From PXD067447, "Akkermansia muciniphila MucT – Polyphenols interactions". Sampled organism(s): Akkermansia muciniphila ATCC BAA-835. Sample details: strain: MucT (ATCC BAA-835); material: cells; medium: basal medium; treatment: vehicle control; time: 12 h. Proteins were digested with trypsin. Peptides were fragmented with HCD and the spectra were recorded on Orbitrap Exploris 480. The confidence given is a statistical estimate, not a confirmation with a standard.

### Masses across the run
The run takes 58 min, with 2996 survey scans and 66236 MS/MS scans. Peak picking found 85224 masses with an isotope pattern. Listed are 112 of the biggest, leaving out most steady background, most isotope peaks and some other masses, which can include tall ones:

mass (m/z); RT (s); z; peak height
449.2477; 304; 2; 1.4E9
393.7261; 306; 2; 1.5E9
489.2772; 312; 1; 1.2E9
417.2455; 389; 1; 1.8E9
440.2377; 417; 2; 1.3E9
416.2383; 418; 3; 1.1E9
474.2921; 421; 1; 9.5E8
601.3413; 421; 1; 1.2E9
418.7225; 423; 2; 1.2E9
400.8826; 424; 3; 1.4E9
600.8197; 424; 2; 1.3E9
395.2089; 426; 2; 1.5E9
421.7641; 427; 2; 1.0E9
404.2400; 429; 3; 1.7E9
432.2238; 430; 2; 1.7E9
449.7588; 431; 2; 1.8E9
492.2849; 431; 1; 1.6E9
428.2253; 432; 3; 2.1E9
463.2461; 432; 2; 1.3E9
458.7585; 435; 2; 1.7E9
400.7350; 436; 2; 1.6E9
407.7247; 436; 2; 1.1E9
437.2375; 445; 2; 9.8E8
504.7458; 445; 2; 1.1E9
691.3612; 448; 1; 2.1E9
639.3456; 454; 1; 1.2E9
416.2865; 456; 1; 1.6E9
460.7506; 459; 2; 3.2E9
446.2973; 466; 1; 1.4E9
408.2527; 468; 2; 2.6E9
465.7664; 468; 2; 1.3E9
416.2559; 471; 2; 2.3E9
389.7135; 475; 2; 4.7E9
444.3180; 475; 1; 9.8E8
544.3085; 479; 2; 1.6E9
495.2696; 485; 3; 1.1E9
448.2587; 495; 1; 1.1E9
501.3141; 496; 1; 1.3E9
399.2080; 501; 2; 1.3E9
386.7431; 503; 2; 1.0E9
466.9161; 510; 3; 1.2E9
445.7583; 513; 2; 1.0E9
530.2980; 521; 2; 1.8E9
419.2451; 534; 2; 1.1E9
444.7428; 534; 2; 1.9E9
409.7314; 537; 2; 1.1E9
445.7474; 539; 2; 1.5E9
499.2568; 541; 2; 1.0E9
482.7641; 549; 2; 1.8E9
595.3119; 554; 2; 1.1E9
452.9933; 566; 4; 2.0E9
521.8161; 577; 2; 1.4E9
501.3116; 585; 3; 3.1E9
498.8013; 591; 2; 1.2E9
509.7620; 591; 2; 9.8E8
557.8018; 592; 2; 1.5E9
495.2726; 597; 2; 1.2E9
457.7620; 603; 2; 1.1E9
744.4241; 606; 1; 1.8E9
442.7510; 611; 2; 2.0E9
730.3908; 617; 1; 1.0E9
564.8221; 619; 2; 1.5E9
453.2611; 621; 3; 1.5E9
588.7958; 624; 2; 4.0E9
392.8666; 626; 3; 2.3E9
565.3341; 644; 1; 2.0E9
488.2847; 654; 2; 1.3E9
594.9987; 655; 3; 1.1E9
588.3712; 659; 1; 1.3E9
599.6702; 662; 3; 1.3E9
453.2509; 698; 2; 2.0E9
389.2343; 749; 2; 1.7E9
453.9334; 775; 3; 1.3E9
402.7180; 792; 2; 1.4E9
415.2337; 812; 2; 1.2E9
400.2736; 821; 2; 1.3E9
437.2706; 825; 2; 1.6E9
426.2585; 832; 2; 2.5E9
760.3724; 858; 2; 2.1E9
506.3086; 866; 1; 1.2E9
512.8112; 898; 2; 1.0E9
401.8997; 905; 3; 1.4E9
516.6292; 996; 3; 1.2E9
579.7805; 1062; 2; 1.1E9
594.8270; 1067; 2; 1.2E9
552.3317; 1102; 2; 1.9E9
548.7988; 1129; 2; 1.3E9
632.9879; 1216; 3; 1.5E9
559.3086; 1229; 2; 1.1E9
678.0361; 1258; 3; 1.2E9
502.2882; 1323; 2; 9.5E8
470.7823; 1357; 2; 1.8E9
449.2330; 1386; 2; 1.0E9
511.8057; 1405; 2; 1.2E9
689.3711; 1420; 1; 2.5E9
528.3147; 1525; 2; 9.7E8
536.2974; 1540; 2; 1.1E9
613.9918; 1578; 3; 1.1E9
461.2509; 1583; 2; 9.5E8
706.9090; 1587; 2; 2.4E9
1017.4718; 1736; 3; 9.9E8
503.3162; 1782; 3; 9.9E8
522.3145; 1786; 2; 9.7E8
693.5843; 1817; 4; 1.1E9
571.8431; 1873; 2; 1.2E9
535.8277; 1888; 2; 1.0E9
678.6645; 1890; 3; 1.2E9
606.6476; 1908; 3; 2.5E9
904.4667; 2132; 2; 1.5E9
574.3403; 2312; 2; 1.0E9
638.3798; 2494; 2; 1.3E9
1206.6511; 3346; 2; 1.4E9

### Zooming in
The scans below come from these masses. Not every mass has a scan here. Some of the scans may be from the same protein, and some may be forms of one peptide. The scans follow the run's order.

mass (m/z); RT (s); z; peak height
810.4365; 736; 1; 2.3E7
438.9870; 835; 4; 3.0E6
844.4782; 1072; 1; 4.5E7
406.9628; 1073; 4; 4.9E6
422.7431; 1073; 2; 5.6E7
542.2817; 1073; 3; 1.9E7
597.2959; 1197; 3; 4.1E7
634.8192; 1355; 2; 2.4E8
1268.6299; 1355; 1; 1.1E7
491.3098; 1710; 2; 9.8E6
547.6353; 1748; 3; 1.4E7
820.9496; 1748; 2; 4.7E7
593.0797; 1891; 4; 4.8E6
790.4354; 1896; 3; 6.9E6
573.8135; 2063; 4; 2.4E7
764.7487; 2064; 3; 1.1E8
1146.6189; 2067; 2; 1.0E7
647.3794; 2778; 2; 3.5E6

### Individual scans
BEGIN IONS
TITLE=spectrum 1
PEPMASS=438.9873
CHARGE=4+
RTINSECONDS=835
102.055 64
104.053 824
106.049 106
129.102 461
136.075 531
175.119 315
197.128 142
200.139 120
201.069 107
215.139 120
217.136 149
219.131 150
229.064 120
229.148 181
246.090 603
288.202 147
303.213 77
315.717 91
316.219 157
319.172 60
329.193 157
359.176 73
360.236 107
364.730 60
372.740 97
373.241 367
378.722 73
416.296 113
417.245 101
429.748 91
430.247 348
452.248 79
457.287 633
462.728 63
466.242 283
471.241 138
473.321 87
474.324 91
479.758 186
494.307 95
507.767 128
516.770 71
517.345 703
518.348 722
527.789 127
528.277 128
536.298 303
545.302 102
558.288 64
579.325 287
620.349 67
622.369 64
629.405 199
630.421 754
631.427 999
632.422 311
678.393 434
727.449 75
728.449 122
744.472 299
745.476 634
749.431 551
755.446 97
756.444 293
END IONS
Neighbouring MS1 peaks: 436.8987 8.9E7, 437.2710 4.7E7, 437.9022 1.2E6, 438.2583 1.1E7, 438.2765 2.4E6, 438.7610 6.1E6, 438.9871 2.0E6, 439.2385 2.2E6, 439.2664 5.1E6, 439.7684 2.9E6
Ions assigned:
ion	m/z
y2 +RK	303.21
y3 +G	360.24
y4 +P	457.29
y4++	229.15
y5 +Y	620.35
b8++	466.24
b9++ +T	516.77
y1-H2O	129.10
b9-H2O++	507.77
b10-H2O++	558.29
imm M	104.05
imm Y	136.08
Proposed sequence: VKDRGMMLTTYPGRK
Match probability: 90%
Source protein: Uncharacterized protein (Amuc_0174, B2ULX4)
Likely interfering peptide: MNITIKR, 2+, precursor 438.26. Ions: y1 175.12, b2 246.09, b3 359.18, y3 416.30, y4 517.35, y6 744.47

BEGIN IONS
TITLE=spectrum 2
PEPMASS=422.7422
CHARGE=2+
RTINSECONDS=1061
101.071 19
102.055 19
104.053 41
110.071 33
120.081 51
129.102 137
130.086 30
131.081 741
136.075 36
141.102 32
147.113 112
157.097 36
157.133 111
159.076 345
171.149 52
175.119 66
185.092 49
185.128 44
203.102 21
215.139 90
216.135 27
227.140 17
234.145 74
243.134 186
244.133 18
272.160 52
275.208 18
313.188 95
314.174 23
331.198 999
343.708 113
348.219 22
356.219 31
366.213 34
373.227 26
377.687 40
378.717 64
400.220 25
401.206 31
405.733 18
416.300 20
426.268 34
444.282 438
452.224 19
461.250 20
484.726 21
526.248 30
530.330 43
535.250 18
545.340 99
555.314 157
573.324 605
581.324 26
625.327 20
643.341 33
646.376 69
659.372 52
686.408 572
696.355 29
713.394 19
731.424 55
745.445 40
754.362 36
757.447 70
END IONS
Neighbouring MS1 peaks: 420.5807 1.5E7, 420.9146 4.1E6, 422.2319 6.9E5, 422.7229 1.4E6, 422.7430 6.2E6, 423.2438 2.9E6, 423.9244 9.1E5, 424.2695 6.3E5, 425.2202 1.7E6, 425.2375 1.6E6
Ions assigned:
ion	m/z
y1 +K	147.11
y2 +S	234.15
y3 +P	331.20
y4 +L	444.28
y5 +E	573.32
y6 +I	686.41
y6++	343.71
y7 +A	757.45
b2 +SA	159.08
b3 +I	272.16
b4 +E	401.21
y1-H2O	129.10
y1-NH3	130.09
y2-H2O	216.14
y3-H2O	313.19
y3-NH3	314.17
y4-H2O	426.27
y5-H2O	555.31
a2	131.08
int PS-CO	157.10
int AI-CO	157.13
int PS	185.09
int AI	185.13
int IE-CO	215.14
int IE	243.13
int IEL	356.22
imm E	102.06
Proposed sequence: SAIELPSK
Match probability: 99%
Source protein: Uncharacterized protein (Amuc_0174, B2ULX4)

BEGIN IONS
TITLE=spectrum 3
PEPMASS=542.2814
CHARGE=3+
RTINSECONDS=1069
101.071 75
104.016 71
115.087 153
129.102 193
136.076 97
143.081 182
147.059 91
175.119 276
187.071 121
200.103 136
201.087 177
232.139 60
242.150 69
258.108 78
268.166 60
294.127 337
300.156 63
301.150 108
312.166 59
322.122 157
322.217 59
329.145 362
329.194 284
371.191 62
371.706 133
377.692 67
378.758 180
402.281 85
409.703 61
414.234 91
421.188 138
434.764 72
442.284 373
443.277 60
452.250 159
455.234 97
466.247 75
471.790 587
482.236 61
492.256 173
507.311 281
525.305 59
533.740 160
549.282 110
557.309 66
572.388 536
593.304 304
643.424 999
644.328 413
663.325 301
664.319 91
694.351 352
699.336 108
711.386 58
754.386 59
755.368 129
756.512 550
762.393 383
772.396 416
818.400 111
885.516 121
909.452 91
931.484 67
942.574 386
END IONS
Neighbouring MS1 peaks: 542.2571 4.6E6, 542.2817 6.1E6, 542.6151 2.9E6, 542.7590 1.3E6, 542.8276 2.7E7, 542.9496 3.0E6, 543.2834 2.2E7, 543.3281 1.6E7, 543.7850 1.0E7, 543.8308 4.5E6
Relative to scan 1, this peptide measures about 128.10 Da lighter. The peaks in common include that scan's b8++. Shifted by that mass: that scan's y2 to 175.12 (y1 here), y3 to 232.14 (y2 here), y4 to 329.19 (y3 here), y5 to 492.26 (y4 here).
Ions assigned:
ion	m/z
y1 +R	175.12
y2 +G	232.14
y3 +P	329.19
y4 +Y	492.26
y5 +T	593.30
y6 +T	694.35
y12++	699.34
b7	818.40
b7++	409.70
b8 +L	931.48
b8++	466.25
y3-NH3	312.17
imm Y	136.08
Proposed sequence: VKDRGMMLTTYPGR
Match probability: 99%
Source protein: Uncharacterized protein (Amuc_0174, B2ULX4)
Likely interfering peptide: AAGEIAGLKVR, 2+, precursor 542.83. Ions: b2 143.08, b3 200.10, b4 329.15, y3 402.28, y5 572.39, y6 643.42, y7 756.51, y9 942.57

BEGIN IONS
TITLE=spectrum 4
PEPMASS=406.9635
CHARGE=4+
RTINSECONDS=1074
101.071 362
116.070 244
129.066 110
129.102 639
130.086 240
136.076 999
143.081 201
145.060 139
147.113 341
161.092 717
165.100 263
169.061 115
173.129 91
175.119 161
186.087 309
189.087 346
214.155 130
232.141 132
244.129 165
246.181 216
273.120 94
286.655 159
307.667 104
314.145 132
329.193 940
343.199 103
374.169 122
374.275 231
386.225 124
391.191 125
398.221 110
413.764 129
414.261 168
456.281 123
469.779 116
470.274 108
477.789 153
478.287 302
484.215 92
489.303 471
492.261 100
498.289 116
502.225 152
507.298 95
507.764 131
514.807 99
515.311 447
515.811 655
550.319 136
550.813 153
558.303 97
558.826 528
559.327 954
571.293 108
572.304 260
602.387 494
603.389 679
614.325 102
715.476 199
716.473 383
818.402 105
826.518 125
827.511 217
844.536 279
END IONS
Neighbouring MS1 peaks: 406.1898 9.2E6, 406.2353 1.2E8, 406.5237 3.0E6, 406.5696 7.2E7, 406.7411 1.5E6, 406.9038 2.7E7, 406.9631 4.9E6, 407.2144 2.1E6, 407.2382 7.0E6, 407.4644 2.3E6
The same neutral mass as scan 3, in a different charge state and at about the same time. Shared peaks include that scan's b7, y1, y2, y3 and y4.
Ions assigned:
ion	m/z
y1 +R	175.12
y2 +G	232.14
y3 +P	329.19
y3++	165.10
y4 +Y	492.26
b3 +VKD	343.20
b7	818.40
b9-H2O++	507.76
imm Y	136.08
Proposed sequence: VKDRGMMLTTYPGR
Match probability: 90%
Source protein: Uncharacterized protein (Amuc_0174, B2ULX4)
Likely interfering peptide: TSGQQLLDKVK, 3+, precursor 406.23. Ions: y1 147.11, b2 189.09, y2 246.18, b4 374.17, y3 374.28, y4 489.30, b5 502.23, y5 602.39, y6 715.48

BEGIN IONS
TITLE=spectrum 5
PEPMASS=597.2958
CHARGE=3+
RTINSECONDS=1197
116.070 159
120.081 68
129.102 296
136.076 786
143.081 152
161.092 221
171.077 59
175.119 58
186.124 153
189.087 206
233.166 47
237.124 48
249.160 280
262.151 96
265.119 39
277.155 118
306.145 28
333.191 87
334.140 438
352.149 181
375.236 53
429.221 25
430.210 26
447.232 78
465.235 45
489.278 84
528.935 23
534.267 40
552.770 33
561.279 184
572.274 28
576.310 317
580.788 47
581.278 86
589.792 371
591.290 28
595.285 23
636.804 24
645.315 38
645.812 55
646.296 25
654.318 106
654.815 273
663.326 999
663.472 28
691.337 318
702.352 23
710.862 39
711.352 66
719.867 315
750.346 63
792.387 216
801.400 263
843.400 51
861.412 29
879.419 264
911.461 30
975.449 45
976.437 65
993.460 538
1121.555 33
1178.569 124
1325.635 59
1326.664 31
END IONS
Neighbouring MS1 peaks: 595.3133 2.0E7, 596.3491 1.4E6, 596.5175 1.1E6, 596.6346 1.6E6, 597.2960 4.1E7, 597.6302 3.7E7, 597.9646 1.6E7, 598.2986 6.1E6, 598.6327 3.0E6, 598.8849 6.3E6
Ions assigned:
ion	m/z
y1 +R	175.12
y2 +S	262.15
y3 +I	375.24
y4 +N	489.28
y5 +S	576.31
y6 +D	691.34
y7 +T	792.39
y8 +S	879.42
y9 +N	993.46
y10 +K	1121.56
y10++	561.28
y11 +G	1178.57
y11++	589.79
y12 +F	1325.64
y12++	663.33
y13++ +I	719.87
y14++ +Y	801.40
b2 +ST	189.09
b3 +Y	352.15
b4 +I	465.24
b8	911.46
y8-H2O	861.41
y9-H2O	975.45
y9-NH3	976.44
y10-NH3++	552.77
y11-H2O++	580.79
y11-NH3++	581.28
y12-H2O++	654.32
y12-NH3++	654.82
y13-H2O++	710.86
y13-NH3++	711.35
b2-H2O	171.08
b3-H2O	334.14
a2	161.09
prec-H2O+++	591.29
int GK	186.12
int TY-CO	237.12
int YI-CO	249.16
int TY	265.12
int YI	277.16
int FGK	333.19
int FGKN	447.23
imm F	120.08
imm Y	136.08
Proposed sequence: STYIFGKNSTDSNISR
Match probability: 99%
Source protein: Uncharacterized protein (Amuc_0174, B2ULX4)

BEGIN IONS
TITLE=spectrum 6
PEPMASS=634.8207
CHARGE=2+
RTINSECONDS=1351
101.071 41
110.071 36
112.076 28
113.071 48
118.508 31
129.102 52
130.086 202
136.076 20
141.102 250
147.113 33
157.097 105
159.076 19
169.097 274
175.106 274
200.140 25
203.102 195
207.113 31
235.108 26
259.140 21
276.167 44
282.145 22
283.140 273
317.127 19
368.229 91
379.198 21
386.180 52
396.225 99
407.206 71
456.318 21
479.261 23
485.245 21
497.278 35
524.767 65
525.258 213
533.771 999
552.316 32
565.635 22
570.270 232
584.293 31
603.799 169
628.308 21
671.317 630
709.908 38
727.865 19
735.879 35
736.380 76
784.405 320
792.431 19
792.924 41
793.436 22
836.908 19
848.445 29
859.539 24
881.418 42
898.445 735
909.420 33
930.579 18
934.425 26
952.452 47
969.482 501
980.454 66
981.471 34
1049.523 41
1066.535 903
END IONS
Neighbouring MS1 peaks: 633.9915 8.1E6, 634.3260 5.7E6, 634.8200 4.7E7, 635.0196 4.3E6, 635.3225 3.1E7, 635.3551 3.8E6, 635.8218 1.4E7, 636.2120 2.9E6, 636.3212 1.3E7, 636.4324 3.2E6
Ions assigned:
ion	m/z
y2 +TR	276.17
y3 +M	407.21
y4 +Y	570.27
y5 +T	671.32
y6 +L	784.41
y7 +N	898.45
y8 +A	969.48
y9 +P	1066.54
y9++	533.77
y10++ +T	584.29
b2 +TT	203.10
y2-NH3	259.14
y7-NH3	881.42
y8-NH3	952.45
y9-H2O++	524.77
y9-NH3++	525.26
b3-H2O	282.15
a2	175.11
int PA-CO	141.10
int PA	169.10
int PAN	283.14
int PANL	396.23
imm Y	136.08
Proposed sequence: TTPANLTYMTR
Match probability: 99%
Source protein: Uncharacterized protein (Amuc_0174, B2ULX4)
Likely interfering peptide: TFHVGGTATTAFKQPIVK, 3+, precursor 635.02. Ions: y1 147.11, b3 386.18, y4 456.32, y7 859.54, y8 930.58

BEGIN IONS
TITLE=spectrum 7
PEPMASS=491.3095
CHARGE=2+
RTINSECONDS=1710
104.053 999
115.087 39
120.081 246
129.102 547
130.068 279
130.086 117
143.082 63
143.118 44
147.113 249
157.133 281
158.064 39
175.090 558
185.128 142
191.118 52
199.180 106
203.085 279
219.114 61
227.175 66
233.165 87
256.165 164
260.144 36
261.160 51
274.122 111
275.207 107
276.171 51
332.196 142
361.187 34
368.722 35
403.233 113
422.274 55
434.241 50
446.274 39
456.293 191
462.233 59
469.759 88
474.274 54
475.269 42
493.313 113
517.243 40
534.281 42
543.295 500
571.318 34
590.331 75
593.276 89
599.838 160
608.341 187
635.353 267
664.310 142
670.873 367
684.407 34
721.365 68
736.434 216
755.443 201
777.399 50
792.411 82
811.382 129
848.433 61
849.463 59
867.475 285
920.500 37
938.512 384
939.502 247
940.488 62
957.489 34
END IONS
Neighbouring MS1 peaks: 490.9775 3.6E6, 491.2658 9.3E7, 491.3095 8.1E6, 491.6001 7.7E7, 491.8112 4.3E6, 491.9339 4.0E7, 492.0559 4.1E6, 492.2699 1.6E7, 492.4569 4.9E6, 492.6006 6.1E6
Ions assigned:
ion	m/z
y4	456.29
y5 +D	571.32
y6 +I	684.41
y7 +A	755.44
b2 +IL	227.18
a2	199.18
Proposed sequence: ILAIDPAIR
Match probability: 90%
Source protein: Crossover junction endodeoxyribonuclease RuvC (ruvC, B2UP63)
Likely interfering peptide: MAAIFAMKDAFKK, 3+, precursor 491.27. Ions: y1 147.11, b2 203.09, b3 274.12, y2 275.21, y3 422.27, y4 493.31, y5 608.34, y6 736.43, y7 867.48, y8 938.51

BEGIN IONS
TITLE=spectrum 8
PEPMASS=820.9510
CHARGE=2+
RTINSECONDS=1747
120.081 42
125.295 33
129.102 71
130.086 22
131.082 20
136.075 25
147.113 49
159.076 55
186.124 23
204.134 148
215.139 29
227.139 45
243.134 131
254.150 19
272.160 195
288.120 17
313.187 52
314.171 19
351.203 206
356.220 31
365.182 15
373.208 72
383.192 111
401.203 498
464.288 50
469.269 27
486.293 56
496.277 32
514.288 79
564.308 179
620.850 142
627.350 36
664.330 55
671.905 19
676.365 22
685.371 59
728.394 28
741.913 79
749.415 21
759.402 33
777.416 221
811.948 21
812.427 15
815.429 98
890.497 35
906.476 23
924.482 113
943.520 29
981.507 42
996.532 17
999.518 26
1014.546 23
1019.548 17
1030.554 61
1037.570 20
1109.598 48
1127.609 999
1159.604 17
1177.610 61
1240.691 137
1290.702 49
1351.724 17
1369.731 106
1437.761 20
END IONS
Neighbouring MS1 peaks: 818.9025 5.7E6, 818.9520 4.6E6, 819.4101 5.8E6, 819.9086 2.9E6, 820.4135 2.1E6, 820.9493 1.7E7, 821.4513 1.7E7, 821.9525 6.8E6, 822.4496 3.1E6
Compared with scan 2, the neutral mass is about 796.42 Da heavier. Shared peaks include that scan's b2, b3, b4 and y1. Moved by the same mass, divided by the ion's charge: scan 2's y2 to 1030.55 (y9 here), y3 to 1127.61 (y10 here), y4 to 1240.69 (y11 here), y5 to 1369.73 (y12 here), y6++ to 741.91 (y13++ here).
Ions assigned:
ion	m/z
y1 +K	147.11
y2 +G	204.13
y3 +F	351.20
y4 +I	464.29
y5 +Y	627.35
y6 +T	728.39
y7 +S	815.43
y8 +K	943.52
y9 +S	1030.55
y10 +P	1127.61
y10++	564.31
y11 +L	1240.69
y11++	620.85
y12 +E	1369.73
y12++	685.37
y13++ +I	741.91
b2 +SA	159.08
b3 +I	272.16
b4 +E	401.20
b5 +L	514.29
b10	1014.55
b11 +Y	1177.61
b12 +I	1290.70
b13 +F	1437.76
y1-H2O	129.10
y1-NH3	130.09
y2-H2O	186.12
y10-H2O	1109.60
y12-H2O	1351.72
y12-H2O++	676.37
b3-H2O	254.15
b4-H2O	383.19
b5-H2O	496.28
b10-H2O	996.53
b11-H2O	1159.60
a2	131.08
a4	373.21
a5	486.29
prec-H2O++	811.95
prec-NH3++	812.43
int IE-CO	215.14
int IE	243.13
int PSK	313.19
int AIE	314.17
int IEL	356.22
int PSKSTY	664.33
imm F	120.08
imm Y	136.08
Proposed sequence: SAIELPSKSTYIFGK
Match probability: 99%
Source protein: Uncharacterized protein (Amuc_0174, B2ULX4)

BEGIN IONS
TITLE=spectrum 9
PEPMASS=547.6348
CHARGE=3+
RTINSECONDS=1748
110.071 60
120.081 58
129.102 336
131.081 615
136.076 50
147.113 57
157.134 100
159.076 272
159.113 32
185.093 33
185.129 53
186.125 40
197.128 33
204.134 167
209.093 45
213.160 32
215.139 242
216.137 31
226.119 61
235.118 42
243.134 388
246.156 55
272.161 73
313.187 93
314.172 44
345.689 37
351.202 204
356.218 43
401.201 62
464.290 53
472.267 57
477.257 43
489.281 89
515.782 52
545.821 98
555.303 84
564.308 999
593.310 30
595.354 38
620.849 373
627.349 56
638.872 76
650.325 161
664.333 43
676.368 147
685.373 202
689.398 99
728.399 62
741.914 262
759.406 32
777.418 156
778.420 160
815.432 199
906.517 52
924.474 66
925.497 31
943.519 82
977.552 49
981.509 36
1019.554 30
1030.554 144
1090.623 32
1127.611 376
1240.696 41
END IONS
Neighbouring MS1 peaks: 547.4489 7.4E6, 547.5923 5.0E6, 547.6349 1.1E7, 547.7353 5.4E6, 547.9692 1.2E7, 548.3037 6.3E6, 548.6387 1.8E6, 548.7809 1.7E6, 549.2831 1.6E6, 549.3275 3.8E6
Same neutral mass as scan 8, at another charge and at about the same time. The peaks in common include scan 8's y8, y9, y10, y10++, y11, y11++, y12++ and y13++.
Ions assigned:
ion	m/z
y1 +K	147.11
y2 +G	204.13
y3 +F	351.20
y4 +I	464.29
y5 +Y	627.35
y6 +T	728.40
y7 +S	815.43
y8 +K	943.52
y8++	472.27
y9 +S	1030.55
y9++	515.78
y10 +P	1127.61
y10++	564.31
y11 +L	1240.70
y11++	620.85
y12++ +E	685.37
y13++ +I	741.91
b2 +SA	159.08
b3 +I	272.16
b4 +E	401.20
y1-H2O	129.10
y2-H2O	186.13
y10-H2O++	555.30
y12-H2O++	676.37
a2	131.08
int AI-CO	157.13
int PS	185.09
int AI	185.13
int IE-CO	215.14
int IE	243.13
int PSK	313.19
int AIE	314.17
int IEL	356.22
int PSKSTY	664.33
imm F	120.08
imm Y	136.08
Proposed sequence: SAIELPSKSTYIFGK
Match probability: 99%
Source protein: Uncharacterized protein (Amuc_0174, B2ULX4)

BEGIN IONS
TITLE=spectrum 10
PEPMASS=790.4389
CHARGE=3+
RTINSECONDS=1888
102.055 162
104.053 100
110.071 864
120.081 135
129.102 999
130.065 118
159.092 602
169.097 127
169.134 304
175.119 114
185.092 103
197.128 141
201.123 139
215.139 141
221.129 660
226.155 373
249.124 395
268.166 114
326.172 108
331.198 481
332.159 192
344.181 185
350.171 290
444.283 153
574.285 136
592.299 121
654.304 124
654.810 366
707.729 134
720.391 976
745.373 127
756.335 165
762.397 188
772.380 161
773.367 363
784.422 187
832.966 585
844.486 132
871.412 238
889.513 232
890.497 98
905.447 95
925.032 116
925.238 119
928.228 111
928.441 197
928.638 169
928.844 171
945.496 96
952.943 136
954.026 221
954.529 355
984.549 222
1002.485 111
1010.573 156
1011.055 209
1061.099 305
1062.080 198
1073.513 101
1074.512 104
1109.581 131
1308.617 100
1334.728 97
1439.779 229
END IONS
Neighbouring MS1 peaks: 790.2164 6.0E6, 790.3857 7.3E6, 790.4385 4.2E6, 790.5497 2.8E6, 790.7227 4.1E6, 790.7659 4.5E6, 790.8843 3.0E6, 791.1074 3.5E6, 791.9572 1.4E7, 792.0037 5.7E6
Ions assigned:
ion	m/z
y3 +PSK	331.20
y4 +L	444.28
y8	844.49
y14	1439.78
y14++	720.39
y16++ +PK	832.97
y17++ +L	889.51
y18++ +E	954.03
y19++ +L	1010.57
y20++ +T	1061.10
y20+++	707.73
b2 +TF	249.12
b3 +T	350.17
b5 +LE	592.30
y1-H2O	129.10
b3-H2O	332.16
b5-H2O	574.29
b19-H2O++	1011.06
a2	221.13
int TLE-H2O	326.17
int TLE	344.18
imm E	102.06
imm F	120.08
y18++ M+1	954.53
Proposed sequence: TFTLELPKPPSGEKSAIELPSK
Match probability: 90%
Source protein: Uncharacterized protein (Amuc_0174, B2ULX4)

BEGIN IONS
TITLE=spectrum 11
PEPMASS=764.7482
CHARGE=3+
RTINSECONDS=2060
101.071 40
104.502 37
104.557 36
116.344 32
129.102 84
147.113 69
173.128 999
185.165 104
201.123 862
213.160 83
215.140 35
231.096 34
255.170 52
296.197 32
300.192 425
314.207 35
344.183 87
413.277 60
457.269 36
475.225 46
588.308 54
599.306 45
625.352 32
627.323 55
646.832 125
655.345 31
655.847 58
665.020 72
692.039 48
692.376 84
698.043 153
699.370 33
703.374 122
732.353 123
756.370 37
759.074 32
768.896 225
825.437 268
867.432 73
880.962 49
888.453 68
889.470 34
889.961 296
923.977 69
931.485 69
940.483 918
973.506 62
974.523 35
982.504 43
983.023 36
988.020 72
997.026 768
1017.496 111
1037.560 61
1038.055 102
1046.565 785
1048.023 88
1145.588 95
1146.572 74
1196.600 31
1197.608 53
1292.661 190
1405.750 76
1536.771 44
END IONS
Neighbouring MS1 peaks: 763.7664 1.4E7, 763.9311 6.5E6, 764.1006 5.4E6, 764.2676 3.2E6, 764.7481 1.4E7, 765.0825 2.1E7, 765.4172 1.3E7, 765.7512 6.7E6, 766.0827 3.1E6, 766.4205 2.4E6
Ions assigned:
ion	m/z
y1 +K	147.11
y8	732.35
y9 +R	888.45
y10 +E	1017.50
y11 +K	1145.59
y12 +F	1292.66
y12++	646.83
y13 +I	1405.75
y13++	703.37
y14 +M	1536.77
y14++	768.90
y15++ +L	825.44
y16++ +E	889.96
y17++ +T	940.48
y18++ +L	997.03
y18+++	665.02
y19++ +V	1046.57
y19+++	698.04
b2 +TV	201.12
b3 +V	300.19
b4 +L	413.28
y1-H2O	129.10
y16-H2O++	880.96
y17-H2O++	931.49
y18-H2O++	988.02
y19-H2O++	1037.56
y19-NH3++	1038.06
b6-H2O	625.35
a2	173.13
prec-NH3+++	759.07
int VL-CO	185.17
int VL	213.16
int LT	215.14
int TE	231.10
int VLT-H2O	296.20
int VLT	314.21
int LTE	344.18
int LTEL	457.27
int TELM	475.23
Proposed sequence: TVVLTELMIFKERPGAASSDK
Match probability: 99%
Source protein: Uncharacterized protein (Amuc_0174, B2ULX4)

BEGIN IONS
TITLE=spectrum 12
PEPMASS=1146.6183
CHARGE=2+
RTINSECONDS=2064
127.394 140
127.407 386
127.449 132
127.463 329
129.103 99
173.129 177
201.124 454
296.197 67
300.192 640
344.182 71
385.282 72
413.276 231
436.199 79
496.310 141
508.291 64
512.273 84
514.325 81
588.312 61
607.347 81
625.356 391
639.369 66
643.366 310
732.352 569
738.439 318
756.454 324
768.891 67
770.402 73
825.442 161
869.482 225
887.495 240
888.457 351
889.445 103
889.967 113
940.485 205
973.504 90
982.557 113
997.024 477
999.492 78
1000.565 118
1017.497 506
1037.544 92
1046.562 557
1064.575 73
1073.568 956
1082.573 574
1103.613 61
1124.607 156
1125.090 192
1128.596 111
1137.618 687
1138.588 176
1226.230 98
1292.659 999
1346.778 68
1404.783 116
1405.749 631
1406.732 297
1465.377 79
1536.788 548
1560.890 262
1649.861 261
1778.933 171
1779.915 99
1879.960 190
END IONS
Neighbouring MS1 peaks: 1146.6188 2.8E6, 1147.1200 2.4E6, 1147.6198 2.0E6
Same neutral mass as scan 11, at another charge and at about the same time. Recurring here: that scan's y13, y14, y14++, y15++, y16++, y17++, y18++ and y19++.
Ions assigned:
ion	m/z
y4	436.20
y8	732.35
y9 +R	888.46
y10 +E	1017.50
y12 +FK	1292.66
y13 +I	1405.75
y14 +M	1536.79
y14++	768.89
y15 +L	1649.86
y15++	825.44
y16 +E	1778.93
y16++	889.97
y17 +T	1879.96
y17++	940.49
y18++ +L	997.02
y19++ +V	1046.56
b2 +TV	201.12
b3 +V	300.19
b4 +L	413.28
b5 +T	514.33
b6 +E	643.37
b7 +L	756.45
b8 +M	887.50
b9 +I	1000.57
b12 +FKE	1404.78
b13 +R	1560.89
b20++	1073.57
y1-H2O	129.10
y10-H2O	999.49
y19-H2O++	1037.54
b5-H2O	496.31
b6-H2O	625.36
b7-H2O	738.44
b8-H2O	869.48
b9-H2O	982.56
b20-H2O++	1064.58
a2	173.13
a4	385.28
prec-H2O++	1137.62
int LTE	344.18
Proposed sequence: TVVLTELMIFKERPGAASSDK
Match probability: 99%
Source protein: Uncharacterized protein (Amuc_0174, B2ULX4)

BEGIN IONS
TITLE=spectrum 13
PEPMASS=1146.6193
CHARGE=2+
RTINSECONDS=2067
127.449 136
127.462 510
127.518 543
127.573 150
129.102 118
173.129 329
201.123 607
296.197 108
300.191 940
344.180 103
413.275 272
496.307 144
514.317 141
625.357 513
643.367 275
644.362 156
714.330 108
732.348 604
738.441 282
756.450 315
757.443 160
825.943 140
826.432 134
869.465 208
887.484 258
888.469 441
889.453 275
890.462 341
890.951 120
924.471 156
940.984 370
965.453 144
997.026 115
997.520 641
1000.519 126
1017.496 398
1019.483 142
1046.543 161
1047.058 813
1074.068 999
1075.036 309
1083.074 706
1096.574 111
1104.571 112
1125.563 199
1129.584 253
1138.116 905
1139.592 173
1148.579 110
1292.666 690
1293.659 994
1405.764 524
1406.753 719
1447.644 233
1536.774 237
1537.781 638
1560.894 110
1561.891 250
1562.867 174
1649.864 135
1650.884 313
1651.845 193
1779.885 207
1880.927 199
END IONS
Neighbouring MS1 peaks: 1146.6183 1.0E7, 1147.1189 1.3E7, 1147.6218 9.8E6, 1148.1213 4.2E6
Same neutral mass as scan 11, in a different charge state and at about the same time. Shared peaks include scan 11's y8, y9, y10, y12, y13, y14, y18++ and y19++.
Ions assigned:
ion	m/z
y8	732.35
y9 +R	888.47
y10 +E	1017.50
y12 +FK	1292.67
y13 +I	1405.76
y14 +M	1536.77
y15 +L	1649.86
y18++ +LTE	997.03
y19++ +V	1046.54
b2 +TV	201.12
b3 +V	300.19
b4 +L	413.28
b5 +T	514.32
b6 +E	643.37
b7 +L	756.45
b8 +M	887.48
b13	1560.89
y1-H2O	129.10
y8-H2O	714.33
b5-H2O	496.31
b6-H2O	625.36
b7-H2O	738.44
b8-H2O	869.47
a2	173.13
prec-NH3++	1138.12
int LTE	344.18
y12 M+1	1293.66
Proposed sequence: TVVLTELMIFKERPGAASSDK
Match probability: 99%
Source protein: Uncharacterized protein (Amuc_0174, B2ULX4)

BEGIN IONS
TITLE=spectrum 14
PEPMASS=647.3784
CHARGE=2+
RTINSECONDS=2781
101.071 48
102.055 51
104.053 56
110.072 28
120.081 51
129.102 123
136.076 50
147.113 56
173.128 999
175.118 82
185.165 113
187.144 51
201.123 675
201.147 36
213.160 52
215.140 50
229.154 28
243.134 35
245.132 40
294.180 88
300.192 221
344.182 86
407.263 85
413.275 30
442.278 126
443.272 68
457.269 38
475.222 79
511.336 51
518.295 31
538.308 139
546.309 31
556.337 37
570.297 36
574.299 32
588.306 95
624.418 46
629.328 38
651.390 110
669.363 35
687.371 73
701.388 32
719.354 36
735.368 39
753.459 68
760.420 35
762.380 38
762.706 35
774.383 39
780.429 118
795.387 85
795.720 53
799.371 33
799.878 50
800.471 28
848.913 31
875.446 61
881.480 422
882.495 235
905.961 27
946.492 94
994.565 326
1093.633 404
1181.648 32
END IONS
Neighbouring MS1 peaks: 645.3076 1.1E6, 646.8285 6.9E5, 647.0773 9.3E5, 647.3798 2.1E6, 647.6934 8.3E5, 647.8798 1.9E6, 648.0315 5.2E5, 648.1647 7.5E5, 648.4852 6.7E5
Against scan 12, the neutral mass is about 998.48 Da lighter. Shared peaks include that scan's b2, b3 and b4. Moved by the same mass: scan 12's y12 to 294.18 (y2 here), y13 to 407.26 (y3 here), y14 to 538.31 (y4 here), y15 to 651.39 (y5 here), y17 to 881.48 (y7 here).
Ions assigned:
ion	m/z
y1 +K	147.11
y2 +F	294.18
y3 +I	407.26
y4 +M	538.31
y5 +L	651.39
y6 +E	780.43
y7 +T	881.48
y8 +L	994.57
y9 +V	1093.63
b2 +TV	201.12
b3 +V	300.19
b4 +L	413.28
y1-H2O	129.10
a2	173.13
int VL-CO	185.17
int LT-CO	187.14
int VL	213.16
int LT	215.14
int EL	243.13
int LM	245.13
int LTE	344.18
int LTEL	457.27
int TELM	475.22
imm E	102.06
imm M	104.05
imm F	120.08
Proposed sequence: TVVLTELMIFK
Match probability: 99%
Source protein: Uncharacterized protein (Amuc_0174, B2ULX4)

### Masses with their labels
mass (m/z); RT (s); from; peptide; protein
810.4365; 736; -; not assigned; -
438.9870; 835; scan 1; VKDRGMMLTTYPGRK; Uncharacterized protein (B2ULX4)
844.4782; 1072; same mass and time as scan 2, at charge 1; SAIELPSK; Uncharacterized protein (B2ULX4)
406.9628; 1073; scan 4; VKDRGMMLTTYPGR; Uncharacterized protein (B2ULX4)
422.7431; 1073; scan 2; SAIELPSK; Uncharacterized protein (B2ULX4)
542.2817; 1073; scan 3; VKDRGMMLTTYPGR; Uncharacterized protein (B2ULX4)
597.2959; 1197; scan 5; STYIFGKNSTDSNISR; Uncharacterized protein (B2ULX4)
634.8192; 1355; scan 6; TTPANLTYMTR; Uncharacterized protein (B2ULX4)
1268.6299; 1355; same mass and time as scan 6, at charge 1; TTPANLTYMTR; Uncharacterized protein (B2ULX4)
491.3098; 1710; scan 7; ILAIDPAIR; ruvC
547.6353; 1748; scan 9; SAIELPSKSTYIFGK; Uncharacterized protein (B2ULX4)
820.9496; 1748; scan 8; SAIELPSKSTYIFGK; Uncharacterized protein (B2ULX4)
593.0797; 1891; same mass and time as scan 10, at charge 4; TFTLELPKPPSGEKSAIELPSK; Uncharacterized protein (B2ULX4)
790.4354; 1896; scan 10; TFTLELPKPPSGEKSAIELPSK; Uncharacterized protein (B2ULX4)
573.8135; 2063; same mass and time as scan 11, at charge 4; TVVLTELMIFKERPGAASSDK; Uncharacterized protein (B2ULX4)
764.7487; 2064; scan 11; TVVLTELMIFKERPGAASSDK; Uncharacterized protein (B2ULX4)
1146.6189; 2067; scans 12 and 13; TVVLTELMIFKERPGAASSDK; Uncharacterized protein (B2ULX4)
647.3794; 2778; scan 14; TVVLTELMIFK; Uncharacterized protein (B2ULX4)

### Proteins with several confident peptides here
- Scans 1, 2, 3, 4, 5, 6, 8, 9, 10, 11, 12, 13 and 14: 9 peptides of Uncharacterized protein (Amuc_0174, B2ULX4). These scans cover residues 181-229, 238-252 and 265-285 of its 285 residues.